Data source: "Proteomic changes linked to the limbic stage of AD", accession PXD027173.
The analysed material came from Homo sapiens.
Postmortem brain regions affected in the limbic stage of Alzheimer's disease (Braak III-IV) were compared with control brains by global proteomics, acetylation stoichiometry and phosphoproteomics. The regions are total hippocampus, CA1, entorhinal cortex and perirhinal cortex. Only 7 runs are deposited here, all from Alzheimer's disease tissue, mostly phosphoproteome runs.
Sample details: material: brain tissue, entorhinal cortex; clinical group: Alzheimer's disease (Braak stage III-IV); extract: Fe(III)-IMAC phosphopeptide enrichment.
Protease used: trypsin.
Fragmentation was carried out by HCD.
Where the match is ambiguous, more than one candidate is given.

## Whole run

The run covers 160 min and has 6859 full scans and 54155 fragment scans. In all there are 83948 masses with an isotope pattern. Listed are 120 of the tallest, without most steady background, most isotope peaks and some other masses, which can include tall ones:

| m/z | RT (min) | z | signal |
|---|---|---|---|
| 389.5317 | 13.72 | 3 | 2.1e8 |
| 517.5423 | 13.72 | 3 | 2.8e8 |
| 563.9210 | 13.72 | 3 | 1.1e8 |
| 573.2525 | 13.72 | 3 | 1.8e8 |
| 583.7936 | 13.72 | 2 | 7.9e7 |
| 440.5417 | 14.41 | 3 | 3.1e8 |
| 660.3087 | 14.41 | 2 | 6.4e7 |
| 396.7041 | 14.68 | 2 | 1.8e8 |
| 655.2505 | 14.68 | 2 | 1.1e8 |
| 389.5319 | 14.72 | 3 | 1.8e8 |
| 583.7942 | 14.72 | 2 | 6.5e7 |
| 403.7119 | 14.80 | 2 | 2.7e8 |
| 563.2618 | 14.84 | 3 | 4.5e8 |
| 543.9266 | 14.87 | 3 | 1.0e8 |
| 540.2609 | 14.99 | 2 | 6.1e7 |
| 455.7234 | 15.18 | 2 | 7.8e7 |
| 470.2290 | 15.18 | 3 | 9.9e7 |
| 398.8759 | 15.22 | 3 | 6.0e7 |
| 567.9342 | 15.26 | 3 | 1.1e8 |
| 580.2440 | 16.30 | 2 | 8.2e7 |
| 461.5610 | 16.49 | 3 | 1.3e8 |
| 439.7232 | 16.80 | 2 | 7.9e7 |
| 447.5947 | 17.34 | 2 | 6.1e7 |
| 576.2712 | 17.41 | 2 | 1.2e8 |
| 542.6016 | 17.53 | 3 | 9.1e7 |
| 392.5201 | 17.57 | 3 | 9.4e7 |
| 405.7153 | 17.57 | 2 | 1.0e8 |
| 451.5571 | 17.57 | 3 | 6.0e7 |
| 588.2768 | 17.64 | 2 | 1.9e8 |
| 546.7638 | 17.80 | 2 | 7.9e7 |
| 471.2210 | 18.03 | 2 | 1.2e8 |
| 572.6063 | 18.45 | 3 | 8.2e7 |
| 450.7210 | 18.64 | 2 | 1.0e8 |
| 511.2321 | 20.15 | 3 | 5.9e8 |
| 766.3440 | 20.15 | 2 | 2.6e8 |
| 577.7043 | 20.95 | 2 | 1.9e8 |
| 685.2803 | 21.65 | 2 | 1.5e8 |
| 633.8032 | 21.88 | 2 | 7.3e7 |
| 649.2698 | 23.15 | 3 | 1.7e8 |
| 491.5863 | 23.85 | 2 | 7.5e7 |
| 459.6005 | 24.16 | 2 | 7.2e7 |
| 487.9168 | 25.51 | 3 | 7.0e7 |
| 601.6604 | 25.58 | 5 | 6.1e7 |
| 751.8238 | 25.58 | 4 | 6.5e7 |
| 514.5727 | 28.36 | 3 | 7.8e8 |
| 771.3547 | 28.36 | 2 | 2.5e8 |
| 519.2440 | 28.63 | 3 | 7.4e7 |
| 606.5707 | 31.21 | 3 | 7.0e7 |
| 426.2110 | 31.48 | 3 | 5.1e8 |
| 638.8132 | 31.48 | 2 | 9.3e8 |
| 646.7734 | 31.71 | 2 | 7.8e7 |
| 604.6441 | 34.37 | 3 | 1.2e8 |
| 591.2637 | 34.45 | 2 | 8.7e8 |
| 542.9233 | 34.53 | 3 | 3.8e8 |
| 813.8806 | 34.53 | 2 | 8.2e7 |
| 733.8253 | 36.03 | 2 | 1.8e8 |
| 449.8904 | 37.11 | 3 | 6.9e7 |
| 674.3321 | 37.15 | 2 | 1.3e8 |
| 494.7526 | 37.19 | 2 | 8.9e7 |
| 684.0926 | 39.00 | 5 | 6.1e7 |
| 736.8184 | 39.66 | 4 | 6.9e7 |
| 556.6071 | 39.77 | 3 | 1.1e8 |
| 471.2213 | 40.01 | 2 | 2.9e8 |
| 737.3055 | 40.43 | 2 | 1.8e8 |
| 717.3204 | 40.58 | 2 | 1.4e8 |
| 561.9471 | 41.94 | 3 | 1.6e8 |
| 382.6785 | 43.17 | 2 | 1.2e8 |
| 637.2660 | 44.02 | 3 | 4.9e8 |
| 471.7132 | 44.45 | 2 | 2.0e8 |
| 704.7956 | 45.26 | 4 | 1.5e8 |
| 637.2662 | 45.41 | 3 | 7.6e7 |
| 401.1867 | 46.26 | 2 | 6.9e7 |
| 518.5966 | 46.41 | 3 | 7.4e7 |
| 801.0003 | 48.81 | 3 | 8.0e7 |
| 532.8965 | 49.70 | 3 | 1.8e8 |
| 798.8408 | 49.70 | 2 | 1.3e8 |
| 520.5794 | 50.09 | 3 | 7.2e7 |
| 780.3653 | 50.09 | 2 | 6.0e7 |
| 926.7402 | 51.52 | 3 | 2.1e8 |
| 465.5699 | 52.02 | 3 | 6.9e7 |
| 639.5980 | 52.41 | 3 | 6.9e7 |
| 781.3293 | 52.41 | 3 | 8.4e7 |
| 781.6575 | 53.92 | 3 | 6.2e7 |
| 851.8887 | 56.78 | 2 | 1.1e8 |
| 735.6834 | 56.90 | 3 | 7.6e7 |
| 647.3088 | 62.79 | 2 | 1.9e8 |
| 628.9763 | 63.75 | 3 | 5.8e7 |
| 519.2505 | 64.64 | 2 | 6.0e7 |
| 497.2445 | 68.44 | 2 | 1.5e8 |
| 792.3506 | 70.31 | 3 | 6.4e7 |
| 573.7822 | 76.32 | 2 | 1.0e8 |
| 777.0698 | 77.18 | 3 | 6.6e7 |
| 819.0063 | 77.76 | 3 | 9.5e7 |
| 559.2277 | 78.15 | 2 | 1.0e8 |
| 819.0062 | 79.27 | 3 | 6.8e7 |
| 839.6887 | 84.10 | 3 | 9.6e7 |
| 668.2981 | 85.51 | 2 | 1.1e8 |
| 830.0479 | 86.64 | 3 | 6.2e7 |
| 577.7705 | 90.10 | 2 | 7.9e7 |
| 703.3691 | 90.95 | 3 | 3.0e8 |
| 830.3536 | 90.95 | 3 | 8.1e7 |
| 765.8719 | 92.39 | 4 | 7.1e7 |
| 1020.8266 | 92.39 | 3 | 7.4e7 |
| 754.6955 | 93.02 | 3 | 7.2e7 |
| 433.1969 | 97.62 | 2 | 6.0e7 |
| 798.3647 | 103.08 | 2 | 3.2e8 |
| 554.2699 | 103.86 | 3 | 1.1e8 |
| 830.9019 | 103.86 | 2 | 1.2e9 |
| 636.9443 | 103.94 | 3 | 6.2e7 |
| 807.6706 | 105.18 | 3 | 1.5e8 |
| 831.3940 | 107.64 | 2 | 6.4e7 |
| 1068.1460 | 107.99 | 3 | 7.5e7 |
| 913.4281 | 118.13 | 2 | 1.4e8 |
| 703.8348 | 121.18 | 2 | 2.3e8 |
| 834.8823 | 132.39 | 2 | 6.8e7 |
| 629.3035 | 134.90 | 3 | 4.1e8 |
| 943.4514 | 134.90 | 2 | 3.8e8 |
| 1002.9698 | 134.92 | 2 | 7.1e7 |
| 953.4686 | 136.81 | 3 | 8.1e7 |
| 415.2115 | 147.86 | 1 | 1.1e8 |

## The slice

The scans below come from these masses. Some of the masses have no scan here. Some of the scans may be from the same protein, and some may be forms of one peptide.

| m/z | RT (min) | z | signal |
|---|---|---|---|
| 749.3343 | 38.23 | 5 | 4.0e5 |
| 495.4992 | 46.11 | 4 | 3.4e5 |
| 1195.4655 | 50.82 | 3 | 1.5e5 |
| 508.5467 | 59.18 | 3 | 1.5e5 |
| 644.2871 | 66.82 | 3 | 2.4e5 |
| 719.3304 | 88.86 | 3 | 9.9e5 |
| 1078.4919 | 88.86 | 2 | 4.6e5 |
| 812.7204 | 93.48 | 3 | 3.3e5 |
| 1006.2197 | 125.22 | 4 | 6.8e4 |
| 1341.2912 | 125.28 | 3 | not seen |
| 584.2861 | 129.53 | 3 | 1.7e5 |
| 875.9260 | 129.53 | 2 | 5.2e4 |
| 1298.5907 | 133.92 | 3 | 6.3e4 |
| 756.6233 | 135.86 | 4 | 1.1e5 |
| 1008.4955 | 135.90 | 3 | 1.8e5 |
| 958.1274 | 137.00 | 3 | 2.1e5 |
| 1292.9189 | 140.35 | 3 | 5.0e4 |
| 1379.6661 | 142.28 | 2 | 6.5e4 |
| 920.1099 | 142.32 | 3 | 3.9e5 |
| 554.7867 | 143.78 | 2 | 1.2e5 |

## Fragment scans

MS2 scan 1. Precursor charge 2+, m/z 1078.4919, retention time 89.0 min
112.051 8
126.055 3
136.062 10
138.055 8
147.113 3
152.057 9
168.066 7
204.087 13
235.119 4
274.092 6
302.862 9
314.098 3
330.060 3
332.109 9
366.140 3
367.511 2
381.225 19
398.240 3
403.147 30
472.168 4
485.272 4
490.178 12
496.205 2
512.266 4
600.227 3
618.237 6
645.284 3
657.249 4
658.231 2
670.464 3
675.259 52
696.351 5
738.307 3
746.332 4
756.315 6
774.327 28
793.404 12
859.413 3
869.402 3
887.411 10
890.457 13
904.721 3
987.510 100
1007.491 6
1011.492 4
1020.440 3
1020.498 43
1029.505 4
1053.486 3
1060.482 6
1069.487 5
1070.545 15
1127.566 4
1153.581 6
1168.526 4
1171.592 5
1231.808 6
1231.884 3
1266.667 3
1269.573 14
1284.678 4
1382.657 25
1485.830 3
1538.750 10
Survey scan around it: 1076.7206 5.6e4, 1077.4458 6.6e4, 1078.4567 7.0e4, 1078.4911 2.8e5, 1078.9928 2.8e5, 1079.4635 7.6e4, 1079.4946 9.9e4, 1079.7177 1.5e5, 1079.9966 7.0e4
Identified fragments: y1 147.113, y3 381.225, y4 512.266, y6 696.351, y7 793.404, y8 890.457, y9 987.510, y10 1168.526, y11 1269.573, y12 1382.657, y14 1538.750, b3 332.109, b4 403.147, b5 490.178, b6 618.237, b7 675.259, b8 774.327, b9 887.411, y10-H3PO4 1070.545, y11-H3PO4 1171.592, y12-H3PO4 1284.678, b3-H2O 314.098, b5-H2O 472.168, b6-H2O 600.227, b7-H2O 657.249, b7-NH3 658.231, b8-H2O 756.315, b9-H2O 869.402, a8 746.332, a9 859.413, precursor-H3PO4++ 1029.505, precursor-H2O++ 1069.487, PH internal 235.119, QGVI internal 398.240
Proposed peptide: [+42.0106]-SSDASQGVITT[+79.9663]PPPPSMPHK (99%)
Source protein: Gamma-adducin (ADD3, Q9UEY8)

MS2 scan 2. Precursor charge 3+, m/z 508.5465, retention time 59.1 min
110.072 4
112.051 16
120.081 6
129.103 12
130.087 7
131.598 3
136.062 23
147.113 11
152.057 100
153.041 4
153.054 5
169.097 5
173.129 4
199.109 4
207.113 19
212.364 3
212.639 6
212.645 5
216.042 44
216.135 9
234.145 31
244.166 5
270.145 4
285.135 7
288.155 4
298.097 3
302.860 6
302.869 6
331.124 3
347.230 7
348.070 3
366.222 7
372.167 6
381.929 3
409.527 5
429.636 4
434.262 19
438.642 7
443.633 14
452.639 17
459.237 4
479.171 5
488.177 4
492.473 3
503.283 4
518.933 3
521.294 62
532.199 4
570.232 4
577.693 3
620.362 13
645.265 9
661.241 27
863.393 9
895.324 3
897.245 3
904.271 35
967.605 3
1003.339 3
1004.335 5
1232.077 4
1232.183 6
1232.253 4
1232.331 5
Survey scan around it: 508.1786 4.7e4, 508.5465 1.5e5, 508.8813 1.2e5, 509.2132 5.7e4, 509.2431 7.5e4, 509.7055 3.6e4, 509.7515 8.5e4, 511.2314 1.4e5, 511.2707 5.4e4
Identified fragments: y1 147.113, y2 234.145, y3 347.230, y4 434.262, y5 521.294, y6 620.362, y7 863.393, y10++ 645.265, b3 372.167, b4 532.199, b5 661.241, b5++ 331.124, b6 904.271, b6++ 452.639, b7 1003.339, y1-H2O 129.103, y1-NH3 130.087, y2-H2O 216.135, y5-H2O 503.283, b6-H2O++ 443.633, a2 207.113, SSL-H2O internal 270.145, FH internal 285.135, SSL internal 288.155, HC[+57.0215] internal 298.097, Imm-H 110.072, Imm-F 120.081, Imm-Y(ph) 216.042
Proposed peptide: SFHC[+57.0215]EY[+79.9663]VSSLSK (99%)
Source protein: V-type proton ATPase subunit S1 (ATP6AP1, Q15904)

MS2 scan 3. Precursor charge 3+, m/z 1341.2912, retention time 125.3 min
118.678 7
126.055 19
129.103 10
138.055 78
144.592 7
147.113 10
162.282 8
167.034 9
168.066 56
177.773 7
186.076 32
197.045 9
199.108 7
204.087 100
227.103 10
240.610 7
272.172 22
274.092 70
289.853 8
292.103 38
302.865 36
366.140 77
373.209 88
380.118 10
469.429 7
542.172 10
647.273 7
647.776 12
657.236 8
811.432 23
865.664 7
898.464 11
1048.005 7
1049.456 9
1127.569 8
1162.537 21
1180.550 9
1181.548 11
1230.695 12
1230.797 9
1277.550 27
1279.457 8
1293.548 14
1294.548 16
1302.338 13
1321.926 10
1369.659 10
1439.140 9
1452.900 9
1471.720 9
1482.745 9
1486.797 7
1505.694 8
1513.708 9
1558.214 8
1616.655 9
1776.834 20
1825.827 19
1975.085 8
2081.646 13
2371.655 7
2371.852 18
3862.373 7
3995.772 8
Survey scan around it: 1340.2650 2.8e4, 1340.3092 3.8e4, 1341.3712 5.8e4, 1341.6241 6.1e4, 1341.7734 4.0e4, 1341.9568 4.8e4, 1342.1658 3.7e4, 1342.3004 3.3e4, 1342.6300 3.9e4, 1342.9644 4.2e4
Identified fragments: y1 147.113, y3 373.209, y7 811.432, y8 898.464, y10 1127.569, b12 1369.659, b13 1482.745, y1-H2O 129.103, b26-H2O++ 1439.140, b28-H3PO4++ 1513.708
Proposed peptide: KQQGLEDAEQELLSDDASSVSQIQS[+79.9663]QTQSPQNVPEK (50%)
Source protein: Gamma-adducin (ADD3, Q9UEY8), if the peptide is right

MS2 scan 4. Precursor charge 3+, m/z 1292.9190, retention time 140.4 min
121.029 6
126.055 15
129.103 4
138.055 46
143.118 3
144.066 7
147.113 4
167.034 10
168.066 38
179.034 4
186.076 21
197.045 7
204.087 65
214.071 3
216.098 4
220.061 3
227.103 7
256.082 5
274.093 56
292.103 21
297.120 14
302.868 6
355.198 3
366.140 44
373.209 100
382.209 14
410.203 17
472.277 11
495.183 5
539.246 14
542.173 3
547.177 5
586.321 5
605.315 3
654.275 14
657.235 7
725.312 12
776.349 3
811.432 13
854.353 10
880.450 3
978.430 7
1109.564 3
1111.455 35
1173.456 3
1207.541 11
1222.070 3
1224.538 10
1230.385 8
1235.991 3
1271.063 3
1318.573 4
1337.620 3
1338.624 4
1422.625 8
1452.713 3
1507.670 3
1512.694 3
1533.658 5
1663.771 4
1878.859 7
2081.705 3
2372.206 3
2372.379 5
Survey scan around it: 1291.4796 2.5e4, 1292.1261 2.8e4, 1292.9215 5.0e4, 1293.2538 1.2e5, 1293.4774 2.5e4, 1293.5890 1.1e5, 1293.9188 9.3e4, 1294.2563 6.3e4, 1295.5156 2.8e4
Identified fragments: y1 147.113, y3 373.209, y4 472.277, y5 586.321, y7 811.432, y8 978.430, y10 1207.541, y12 1422.625, y14 1663.771, y16 1878.859, b3 297.120, b4 410.203, b5 539.246, b6 654.275, b7 725.312, b8 854.353, b10 1111.455, b11 1224.538, b12 1337.620, y1-H2O 129.103, y3-H2O 355.198, y8-H3PO4 880.450, y10-H3PO4 1109.564, y11-NH3 1318.573, y13-H3PO4 1452.713, y13-NH3 1533.658, a4 382.209, SQ internal 216.098, PE internal 227.103, b12 isotope 1338.624
Proposed peptide: [-17.0265]-QQGLEDAEQELLSDDASSVSQIQSQTQS[+79.9663]PQNVPEK (99%)
Source protein: Gamma-adducin (ADD3, Q9UEY8)

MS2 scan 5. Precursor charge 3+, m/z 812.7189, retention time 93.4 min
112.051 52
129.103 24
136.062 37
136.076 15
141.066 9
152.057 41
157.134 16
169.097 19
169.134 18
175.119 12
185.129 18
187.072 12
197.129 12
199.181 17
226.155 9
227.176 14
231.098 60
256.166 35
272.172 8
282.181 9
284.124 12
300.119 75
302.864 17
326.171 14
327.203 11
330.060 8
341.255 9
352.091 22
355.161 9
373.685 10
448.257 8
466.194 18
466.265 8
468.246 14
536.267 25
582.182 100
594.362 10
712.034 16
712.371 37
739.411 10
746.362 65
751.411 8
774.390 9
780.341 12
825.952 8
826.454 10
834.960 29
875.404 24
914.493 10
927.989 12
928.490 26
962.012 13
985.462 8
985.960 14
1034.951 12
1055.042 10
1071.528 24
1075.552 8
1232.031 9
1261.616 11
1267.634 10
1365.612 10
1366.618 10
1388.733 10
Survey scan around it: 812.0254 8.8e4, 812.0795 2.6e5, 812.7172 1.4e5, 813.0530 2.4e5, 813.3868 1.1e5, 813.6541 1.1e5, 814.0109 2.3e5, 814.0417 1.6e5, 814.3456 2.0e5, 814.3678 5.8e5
Identified fragments: y1 175.119, y7 746.362, y7++ 373.685, y8 875.404, y10 1071.528, y10++ 536.267, b2 185.129, b3 256.166, b13 1365.612, y19-H3PO4++ 985.462, b13-H3PO4 1267.634, a2 157.134, ADP internal 284.124, PVE internal 326.171, AAIA internal 327.203, y19-H3PO4++ isotope 985.960, b13 isotope 1366.618
Proposed peptide: IAAIASMKS[+79.9663]PEADPVEPAC[+57.0215]GVSR (60%) or IAAIAS[+79.9663]MKSPEADPVEPAC[+57.0215]GVSR (25%)
The peaks do not settle the modification site.
Source protein: Protein FAM110B (FAM110B, Q8TC76)

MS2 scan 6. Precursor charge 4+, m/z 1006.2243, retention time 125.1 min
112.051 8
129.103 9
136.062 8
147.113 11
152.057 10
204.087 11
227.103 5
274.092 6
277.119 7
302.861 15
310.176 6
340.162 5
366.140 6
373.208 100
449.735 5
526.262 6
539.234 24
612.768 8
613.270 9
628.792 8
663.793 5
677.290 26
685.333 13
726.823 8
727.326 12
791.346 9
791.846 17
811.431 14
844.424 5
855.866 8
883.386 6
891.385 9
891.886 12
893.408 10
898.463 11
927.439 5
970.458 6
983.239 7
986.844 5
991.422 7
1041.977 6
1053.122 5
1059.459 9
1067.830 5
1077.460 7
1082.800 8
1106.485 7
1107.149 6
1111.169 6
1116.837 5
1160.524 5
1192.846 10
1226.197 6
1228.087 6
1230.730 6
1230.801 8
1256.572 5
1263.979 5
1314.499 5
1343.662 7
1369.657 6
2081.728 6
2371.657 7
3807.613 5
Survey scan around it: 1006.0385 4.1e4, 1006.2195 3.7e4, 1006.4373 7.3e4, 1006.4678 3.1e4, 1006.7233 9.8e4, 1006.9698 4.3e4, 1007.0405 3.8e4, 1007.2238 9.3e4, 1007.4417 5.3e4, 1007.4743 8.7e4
Identified fragments: y1 147.113, y3 373.208, y7 811.431, y8 898.463, y8++ 449.735, b11 1256.572, b11++ 628.792, b12 1369.657, b12++ 685.333, y1-H2O 129.103, y21-H2O++ 1160.524, b23-NH3++ 1228.087, PQN internal 340.162
Proposed peptide: KQQGLEDAEQELLSDDASSVSQIQS[+79.9663]QTQSPQNVPEK (15%) or KQQGLEDAEQELLSDDASSVSQIQSQT[+79.9663]QSPQNVPEK (10%) or KQQGLEDAEQELLSDDAS[+79.9663]SVSQIQSQTQSPQNVPEK (10%) or KQQGLEDAEQELLS[+79.9663]DDASSVSQIQSQTQSPQNVPEK (10%)
The peaks do not settle the modification site.
Source protein: Gamma-adducin (ADD3, Q9UEY8), if the peptide is right

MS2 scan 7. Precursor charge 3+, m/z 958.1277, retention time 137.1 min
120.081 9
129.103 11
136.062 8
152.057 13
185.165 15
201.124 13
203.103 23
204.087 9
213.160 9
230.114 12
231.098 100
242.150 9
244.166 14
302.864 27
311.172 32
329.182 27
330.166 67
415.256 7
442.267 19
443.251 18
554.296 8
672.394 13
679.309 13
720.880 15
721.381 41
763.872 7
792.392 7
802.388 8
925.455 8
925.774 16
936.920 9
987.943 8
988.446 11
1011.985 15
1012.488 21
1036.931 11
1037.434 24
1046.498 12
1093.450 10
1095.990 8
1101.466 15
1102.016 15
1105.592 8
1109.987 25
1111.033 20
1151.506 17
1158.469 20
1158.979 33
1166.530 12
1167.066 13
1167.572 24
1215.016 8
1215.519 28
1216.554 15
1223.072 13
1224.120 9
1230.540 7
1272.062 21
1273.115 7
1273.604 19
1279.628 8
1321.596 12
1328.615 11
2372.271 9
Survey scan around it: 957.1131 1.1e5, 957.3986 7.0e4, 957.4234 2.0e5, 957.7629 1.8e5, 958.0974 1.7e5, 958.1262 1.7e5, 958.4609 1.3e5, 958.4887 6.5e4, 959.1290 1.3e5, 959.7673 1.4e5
Identified fragments: y5 679.309, y6 792.392, y16++ 1011.985, b2 201.124, b3 329.182, b4 442.267, y1-H2O 129.103, y17-H3PO4++ 1046.498, y19-H3PO4++ 1167.066, b3-H2O 311.172, Imm-F 120.081, y16++ isotope 1012.488, y19-H3PO4++ isotope 1167.572
Proposed peptide: VTQILQS[+79.9663]PAFREDLEC[+57.0215]LIQEQM[+15.9949]K (90%)
Source protein: Gamma-adducin (ADD3, Q9UEY8)

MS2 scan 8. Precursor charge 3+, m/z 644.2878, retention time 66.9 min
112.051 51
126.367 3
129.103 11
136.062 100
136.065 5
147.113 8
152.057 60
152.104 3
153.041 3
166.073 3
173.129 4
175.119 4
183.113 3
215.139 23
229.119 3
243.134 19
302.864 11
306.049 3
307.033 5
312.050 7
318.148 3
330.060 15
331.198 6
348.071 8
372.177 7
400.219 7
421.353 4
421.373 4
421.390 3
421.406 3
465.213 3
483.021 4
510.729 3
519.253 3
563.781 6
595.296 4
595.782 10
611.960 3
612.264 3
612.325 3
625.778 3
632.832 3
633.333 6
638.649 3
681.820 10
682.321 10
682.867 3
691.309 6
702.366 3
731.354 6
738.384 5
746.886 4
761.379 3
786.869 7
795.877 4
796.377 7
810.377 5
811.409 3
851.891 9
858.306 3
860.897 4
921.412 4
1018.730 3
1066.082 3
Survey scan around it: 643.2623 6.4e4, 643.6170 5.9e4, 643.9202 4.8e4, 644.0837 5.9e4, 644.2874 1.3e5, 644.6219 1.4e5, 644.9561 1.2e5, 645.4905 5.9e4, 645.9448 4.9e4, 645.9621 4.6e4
Identified fragments: y1 147.113, y3 331.198, y7 810.377, b2 243.134, b3 372.177, y1-H2O 129.103, y4-H3PO4 400.219, y13-H3PO4++ 681.820, y14-H3PO4++ 731.354, y15-H3PO4++ 795.877, a2 215.139, y13-H3PO4++ isotope 682.321, y15-H3PO4++ isotope 796.377
Proposed peptide: IEEVLS[+79.9663]PEGSPSKS[+79.9663]PSK (45%) or IEEVLSPEGS[+79.9663]PSKS[+79.9663]PSK (40%)
The peaks do not settle the modification site.
Source protein: Gamma-adducin (ADD3, Q9UEY8)

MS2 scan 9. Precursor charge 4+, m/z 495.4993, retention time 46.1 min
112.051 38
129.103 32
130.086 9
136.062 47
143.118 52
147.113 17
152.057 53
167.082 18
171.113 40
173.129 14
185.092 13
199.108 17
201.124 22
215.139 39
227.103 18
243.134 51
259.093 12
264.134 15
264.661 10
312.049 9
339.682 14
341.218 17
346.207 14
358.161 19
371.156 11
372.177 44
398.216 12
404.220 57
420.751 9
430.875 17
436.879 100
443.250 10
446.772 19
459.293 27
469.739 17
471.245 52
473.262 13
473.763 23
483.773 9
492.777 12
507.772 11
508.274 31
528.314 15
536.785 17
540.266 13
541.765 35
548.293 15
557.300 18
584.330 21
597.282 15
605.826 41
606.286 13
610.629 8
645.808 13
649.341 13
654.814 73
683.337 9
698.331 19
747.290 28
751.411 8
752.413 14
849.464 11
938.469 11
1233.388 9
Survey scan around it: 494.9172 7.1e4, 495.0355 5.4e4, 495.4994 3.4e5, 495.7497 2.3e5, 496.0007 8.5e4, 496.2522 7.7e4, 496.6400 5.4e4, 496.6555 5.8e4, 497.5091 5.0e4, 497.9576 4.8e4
Identified fragments: y1 147.113, y4 459.293, y8 938.469, y8++ 469.739, y10++ 541.765, y11++ 606.286, y12++ 654.814, y12+++ 436.879, y13++ 698.331, b2 243.134, b3 372.177, b4 471.245, b5 584.330, y1-H2O 129.103, y1-NH3 130.086, y5-H3PO4 528.314, y5-H3PO4++ 264.661, y8-H3PO4++ 420.751, y10-H3PO4++ 492.777, y11-H3PO4++ 557.300, y11-H2O++ 597.282, y12-H3PO4++ 605.826, y12-H2O++ 645.808, y13-H3PO4++ 649.341, a2 215.139, a4 443.250, SP-H2O internal 167.082, LS-CO internal 173.129, SP internal 185.092, PE-CO internal 199.108, LS internal 201.124, PE internal 227.103, EE internal 259.093, EEV internal 358.161, SPEG internal 371.156
Proposed peptide: IEEVLSPEGSPSKS[+79.9663]PSKK (98%)
Source protein: Gamma-adducin (ADD3, Q9UEY8)

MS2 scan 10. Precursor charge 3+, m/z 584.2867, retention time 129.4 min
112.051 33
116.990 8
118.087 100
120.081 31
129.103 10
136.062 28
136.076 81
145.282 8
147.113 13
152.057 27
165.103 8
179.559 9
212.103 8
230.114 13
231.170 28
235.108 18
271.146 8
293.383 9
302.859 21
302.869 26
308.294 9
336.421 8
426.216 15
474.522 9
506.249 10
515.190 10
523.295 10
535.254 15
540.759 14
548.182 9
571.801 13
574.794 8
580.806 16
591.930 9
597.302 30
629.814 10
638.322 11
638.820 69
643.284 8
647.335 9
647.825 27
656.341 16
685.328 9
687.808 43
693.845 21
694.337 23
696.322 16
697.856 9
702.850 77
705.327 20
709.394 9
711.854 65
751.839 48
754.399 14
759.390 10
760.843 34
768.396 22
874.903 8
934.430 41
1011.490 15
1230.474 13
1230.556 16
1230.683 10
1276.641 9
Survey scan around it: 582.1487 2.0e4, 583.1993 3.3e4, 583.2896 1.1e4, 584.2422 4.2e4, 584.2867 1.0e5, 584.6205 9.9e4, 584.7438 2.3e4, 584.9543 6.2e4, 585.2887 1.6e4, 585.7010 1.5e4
Identified fragments: y1 118.087, y2 231.170, b4 515.190, b5 643.284, b9 1011.490, b9++ 506.249, b13++ 760.843, b10-H3PO4++ 540.759, b11-H3PO4++ 597.302, b12-H3PO4++ 647.825, b12-H2O++ 687.808, b13-H3PO4++ 711.854, b13-H2O++ 751.839, b14-H3PO4++ 768.396, a2 235.108, Imm-F 120.081
Proposed peptide: FDDHKGPTIS[+79.9663]LTQIV (98%)
Source protein: V-type proton ATPase subunit S1 (ATP6AP1, Q15904)

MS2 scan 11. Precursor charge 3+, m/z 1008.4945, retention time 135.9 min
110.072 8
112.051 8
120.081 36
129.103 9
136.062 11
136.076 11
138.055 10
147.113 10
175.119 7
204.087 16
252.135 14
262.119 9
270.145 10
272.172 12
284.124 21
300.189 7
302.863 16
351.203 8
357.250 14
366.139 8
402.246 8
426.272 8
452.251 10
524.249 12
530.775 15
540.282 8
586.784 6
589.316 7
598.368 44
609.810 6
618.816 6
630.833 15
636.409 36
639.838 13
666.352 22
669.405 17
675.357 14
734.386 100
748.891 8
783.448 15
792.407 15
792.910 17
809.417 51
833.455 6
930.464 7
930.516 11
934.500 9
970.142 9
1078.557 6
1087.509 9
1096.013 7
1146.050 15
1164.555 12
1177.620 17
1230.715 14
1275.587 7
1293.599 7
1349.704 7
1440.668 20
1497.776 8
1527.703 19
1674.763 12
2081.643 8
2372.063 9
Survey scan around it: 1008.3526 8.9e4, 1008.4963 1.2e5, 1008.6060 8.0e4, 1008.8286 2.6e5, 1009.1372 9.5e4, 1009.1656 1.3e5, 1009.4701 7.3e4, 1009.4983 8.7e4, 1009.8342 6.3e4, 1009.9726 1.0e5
Identified fragments: y1 147.113, y3 357.250, y4 524.249, y6 734.386, y7 833.455, y8 934.500, y10 1164.555, y11 1293.599, y12 1440.668, y13 1527.703, y14 1674.763, b7 809.417, b10 1078.557, b11 1177.620, b11++ 589.316, b12++ 639.838, b13 1349.704, b13++ 675.357, b14++ 748.891, b15++ 792.407, b17++ 930.464, b20++ 1096.013, y1-H2O 129.103, y4-H3PO4 426.272, y6-H3PO4 636.409, y11-H2O 1275.587, b10-H2O++ 530.775, b12-H2O++ 630.833, b13-H2O++ 666.352, b20-NH3++ 1087.509, PAT-H2O internal 252.135, PAT internal 270.145, Imm-H 110.072, Imm-F 120.081, b15++ isotope 792.910
Proposed peptide: HKSDVEIPATVTAFSFEDDTVPLS[+79.9663]PLK (99%)
Source protein: Gamma-adducin (ADD3, Q9UEY8)

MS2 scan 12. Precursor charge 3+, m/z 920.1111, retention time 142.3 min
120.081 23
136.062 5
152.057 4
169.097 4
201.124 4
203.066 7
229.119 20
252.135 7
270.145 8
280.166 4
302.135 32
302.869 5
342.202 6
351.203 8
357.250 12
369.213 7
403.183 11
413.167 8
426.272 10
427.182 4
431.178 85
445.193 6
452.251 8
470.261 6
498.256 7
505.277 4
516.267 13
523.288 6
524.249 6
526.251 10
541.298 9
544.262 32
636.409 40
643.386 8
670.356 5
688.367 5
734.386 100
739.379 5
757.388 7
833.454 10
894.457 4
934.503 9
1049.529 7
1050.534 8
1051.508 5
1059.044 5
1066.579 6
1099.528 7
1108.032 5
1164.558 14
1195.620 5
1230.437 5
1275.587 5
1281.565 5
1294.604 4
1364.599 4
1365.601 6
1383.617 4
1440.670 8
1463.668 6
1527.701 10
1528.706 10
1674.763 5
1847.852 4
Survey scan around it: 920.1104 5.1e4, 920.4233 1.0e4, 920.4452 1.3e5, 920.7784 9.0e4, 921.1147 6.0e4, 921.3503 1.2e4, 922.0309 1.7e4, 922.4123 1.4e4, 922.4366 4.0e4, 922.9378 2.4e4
Relative to scan 11, the neutral mass is about 265.15 Da lighter. The peaks in common include scan 11's y4, y6, y7, y8, y10, y12, y13 and y14. Moved by the same mass: that scan's b7 to 544.262 (b5 here).
Identified fragments: y3 357.250, y4 524.249, y6 734.386, y7 833.454, y8 934.503, y9 1049.529, y10 1164.558, y12 1440.670, y13 1527.701, y14 1674.763, y20++ 1108.032, b2 203.066, b3 302.135, b4 431.178, b5 544.262, y4-H3PO4 426.272, y6-H3PO4 636.409, y9-H2O++ 516.267, y10-H3PO4 1066.579, y11-H3PO4 1195.620, y11-H2O 1275.587, y20-H3PO4++ 1059.044, y20-NH3++ 1099.528, b4-H2O 413.167, b5-H2O 526.251, b9-H2O 894.457, a4 403.183, PA internal 169.097, TV internal 201.124, VE internal 229.119, PAT-H2O internal 252.135, PAT internal 270.145, VEI internal 342.202, PATV internal 369.213, PATVT internal 470.261, PATVTA internal 541.298, Imm-F 120.081, y9 isotope 1050.534, y13 isotope 1528.706
Proposed peptide: SDVEIPATVTAFSFEDDTVPLS[+79.9663]PLK (99%)
Source protein: Gamma-adducin (ADD3, Q9UEY8)

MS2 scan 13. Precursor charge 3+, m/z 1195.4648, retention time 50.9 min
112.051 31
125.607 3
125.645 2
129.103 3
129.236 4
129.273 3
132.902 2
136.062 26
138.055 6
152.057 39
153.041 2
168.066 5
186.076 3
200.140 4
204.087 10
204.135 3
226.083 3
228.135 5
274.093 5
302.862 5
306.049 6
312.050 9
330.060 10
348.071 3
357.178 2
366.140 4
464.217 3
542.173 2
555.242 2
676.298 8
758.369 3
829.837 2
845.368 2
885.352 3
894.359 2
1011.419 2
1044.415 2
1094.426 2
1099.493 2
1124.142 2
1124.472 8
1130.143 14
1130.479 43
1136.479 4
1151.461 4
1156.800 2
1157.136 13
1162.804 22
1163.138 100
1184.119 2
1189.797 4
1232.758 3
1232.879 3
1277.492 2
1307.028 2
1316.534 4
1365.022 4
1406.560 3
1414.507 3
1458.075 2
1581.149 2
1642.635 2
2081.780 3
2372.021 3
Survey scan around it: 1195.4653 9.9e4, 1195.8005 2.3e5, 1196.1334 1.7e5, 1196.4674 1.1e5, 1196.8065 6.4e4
Identified fragments: y2 204.135, y4 464.217, y6 676.298, y14++ 829.837, y15++ 894.359, b2 228.135, b3 357.178, b7 758.369, b10 1099.493, y1-H2O 129.103, y15-H3PO4++ 845.368, y15-H2O++ 885.352, y24-H3PO4++ 1365.022, b5-H2O 555.242, b23-H3PO4++ 1277.492, a2 200.140, precursor-H3PO4+++ 1162.804, precursor-NH3+++ 1189.797
Proposed peptide: NLESEGKPEDEGS[+79.9663]TEDEGKS[+79.9663]DEEEKPDMEGK (60%) or NLESEGKPEDEGST[+79.9663]EDEGKS[+79.9663]DEEEKPDMEGK (30%)
The peaks do not settle the modification site.
Source protein: Transcription elongation factor A protein-like 5 (TCEAL5, Q5H9L2)

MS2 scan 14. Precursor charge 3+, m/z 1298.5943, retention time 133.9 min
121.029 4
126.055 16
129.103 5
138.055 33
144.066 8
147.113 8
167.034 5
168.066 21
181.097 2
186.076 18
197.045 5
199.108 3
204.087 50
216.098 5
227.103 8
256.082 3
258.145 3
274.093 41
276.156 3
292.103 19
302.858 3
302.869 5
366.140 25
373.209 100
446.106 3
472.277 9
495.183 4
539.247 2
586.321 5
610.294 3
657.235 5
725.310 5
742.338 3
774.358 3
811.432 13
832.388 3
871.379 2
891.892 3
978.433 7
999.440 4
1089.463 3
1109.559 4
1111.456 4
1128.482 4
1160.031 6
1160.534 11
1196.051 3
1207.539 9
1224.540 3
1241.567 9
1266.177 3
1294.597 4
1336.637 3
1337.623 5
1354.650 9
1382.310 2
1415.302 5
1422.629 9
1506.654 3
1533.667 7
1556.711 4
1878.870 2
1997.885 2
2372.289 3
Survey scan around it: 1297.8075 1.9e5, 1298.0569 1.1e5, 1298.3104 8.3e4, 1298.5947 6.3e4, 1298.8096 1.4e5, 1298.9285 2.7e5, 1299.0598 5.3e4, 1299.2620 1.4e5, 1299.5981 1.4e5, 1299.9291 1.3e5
Relative to scan 4, this peptide measures about 17.03 Da heavier. Recurring here: that scan's y3, y4, y5, y7, y8, y10, y12 and y16. Shifted by that mass: scan 4's b7 to 742.338, b8 to 871.379, b10 to 1128.482, b11 to 1241.567, b12 to 1354.650.
Identified fragments: y1 147.113, y2 276.156, y3 373.209, y4 472.277, y5 586.321, y7 811.432, y8 978.433, y10 1207.539, y12 1422.629, y14++ 832.388, y16 1878.870, b7 742.338, b8 871.379, b9 999.440, b10 1128.482, b11 1241.567, b12 1354.650, b14 1556.711, y1-H2O 129.103, y2-H2O 258.145, y9-NH3 1089.463, y10-H3PO4 1109.559, y13-NH3 1533.667, y21-H2O++ 1160.534, b5-NH3 539.247, b7-NH3 725.310, b10-NH3 1111.456, b11-NH3 1224.540, b12-H2O 1336.637, b12-NH3 1337.623, b19-H2O 1997.885, PE-CO internal 199.108, SQ internal 216.098, PE internal 227.103
Proposed peptide: QQGLEDAEQELLSDDASSVSQIQSQTQS[+79.9663]PQNVPEK (99%)
Source protein: Gamma-adducin (ADD3, Q9UEY8)

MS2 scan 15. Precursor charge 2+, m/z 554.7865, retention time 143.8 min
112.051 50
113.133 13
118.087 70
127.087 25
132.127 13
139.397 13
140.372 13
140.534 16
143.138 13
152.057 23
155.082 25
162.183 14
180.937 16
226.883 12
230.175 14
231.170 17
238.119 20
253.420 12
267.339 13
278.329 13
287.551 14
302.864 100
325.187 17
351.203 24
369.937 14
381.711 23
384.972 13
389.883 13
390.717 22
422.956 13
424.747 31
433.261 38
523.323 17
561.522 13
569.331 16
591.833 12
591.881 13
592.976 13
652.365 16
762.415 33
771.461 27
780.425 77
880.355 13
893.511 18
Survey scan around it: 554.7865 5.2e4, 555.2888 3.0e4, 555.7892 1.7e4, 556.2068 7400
Identified fragments: y1 118.087, y2 231.170, b2 155.082, b6 569.331, b3-H2O 238.119, b4-H2O 351.203, b7-H3PO4 652.365, b8-H3PO4 780.425, b9-H3PO4 893.511, a2 127.087
Proposed peptide: GPTISLT[+79.9663]QIV (80%) or GPT[+79.9663]ISLTQIV (10%) or GPTIS[+79.9663]LTQIV (5%)
The peaks do not settle the modification site.
Source protein: V-type proton ATPase subunit S1 (ATP6AP1, Q15904)

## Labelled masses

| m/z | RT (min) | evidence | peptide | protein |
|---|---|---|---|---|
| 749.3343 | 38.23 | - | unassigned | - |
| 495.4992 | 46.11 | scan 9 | IEEVLSPEGSPSKS[+79.9663]PSKK | ADD3 |
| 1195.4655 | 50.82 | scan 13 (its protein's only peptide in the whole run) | NLESEGKPEDEGS[+79.9663]TEDEGKS[+79.9663]DEEEKPDMEGK (site uncertain) | TCEAL5 (rests on one peptide) |
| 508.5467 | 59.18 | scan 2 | SFHC[+57.0215]EY[+79.9663]VSSLSK | ATP6AP1 |
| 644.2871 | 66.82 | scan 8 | IEEVLS[+79.9663]PEGSPSKS[+79.9663]PSK (site uncertain) | ADD3 |
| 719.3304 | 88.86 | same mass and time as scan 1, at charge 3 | [+42.0106]-SSDASQGVITT[+79.9663]PPPPSMPHK | ADD3 |
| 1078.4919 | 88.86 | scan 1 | [+42.0106]-SSDASQGVITT[+79.9663]PPPPSMPHK | ADD3 |
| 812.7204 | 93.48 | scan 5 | IAAIASMKS[+79.9663]PEADPVEPAC[+57.0215]GVSR (site uncertain) | FAM110B |
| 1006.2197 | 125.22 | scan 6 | KQQGLEDAEQELLSDDASSVSQIQS[+79.9663]QTQSPQNVPEK (only a guess) | ADD3, if the peptide is right |
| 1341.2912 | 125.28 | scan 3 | KQQGLEDAEQELLSDDASSVSQIQS[+79.9663]QTQSPQNVPEK (only a guess) | ADD3, if the peptide is right |
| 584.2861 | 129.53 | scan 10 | FDDHKGPTIS[+79.9663]LTQIV | ATP6AP1 |
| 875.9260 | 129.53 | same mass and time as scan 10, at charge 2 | FDDHKGPTIS[+79.9663]LTQIV | ATP6AP1 |
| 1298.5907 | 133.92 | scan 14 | QQGLEDAEQELLSDDASSVSQIQSQTQS[+79.9663]PQNVPEK | ADD3 |
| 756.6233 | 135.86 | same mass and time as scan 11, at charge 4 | HKSDVEIPATVTAFSFEDDTVPLS[+79.9663]PLK | ADD3 |
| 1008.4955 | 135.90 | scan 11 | HKSDVEIPATVTAFSFEDDTVPLS[+79.9663]PLK | ADD3 |
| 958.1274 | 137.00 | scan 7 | VTQILQS[+79.9663]PAFREDLEC[+57.0215]LIQEQM[+15.9949]K | ADD3 |
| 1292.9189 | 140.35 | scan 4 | [-17.0265]-QQGLEDAEQELLSDDASSVSQIQSQTQS[+79.9663]PQNVPEK | ADD3 |
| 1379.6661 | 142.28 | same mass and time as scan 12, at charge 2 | SDVEIPATVTAFSFEDDTVPLS[+79.9663]PLK | ADD3 |
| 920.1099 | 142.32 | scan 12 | SDVEIPATVTAFSFEDDTVPLS[+79.9663]PLK | ADD3 |
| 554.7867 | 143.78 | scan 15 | GPTISLT[+79.9663]QIV (site uncertain) | ATP6AP1 |

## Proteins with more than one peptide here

- Scans 1, 4, 7, 8, 9, 11, 12 and 14: 7 peptides of Gamma-adducin (ADD3, Q9UEY8). These scans cover residues 2-21, 58-80, 400-426, 573-607 and 668-685 of its 706 residues. Scans 3 and 6 may belong here too.
- Scans 2, 10 and 15: 3 peptides of V-type proton ATPase subunit S1 (ATP6AP1, Q15904). These scans cover residues 368-379 and 456-470 of its 470 residues.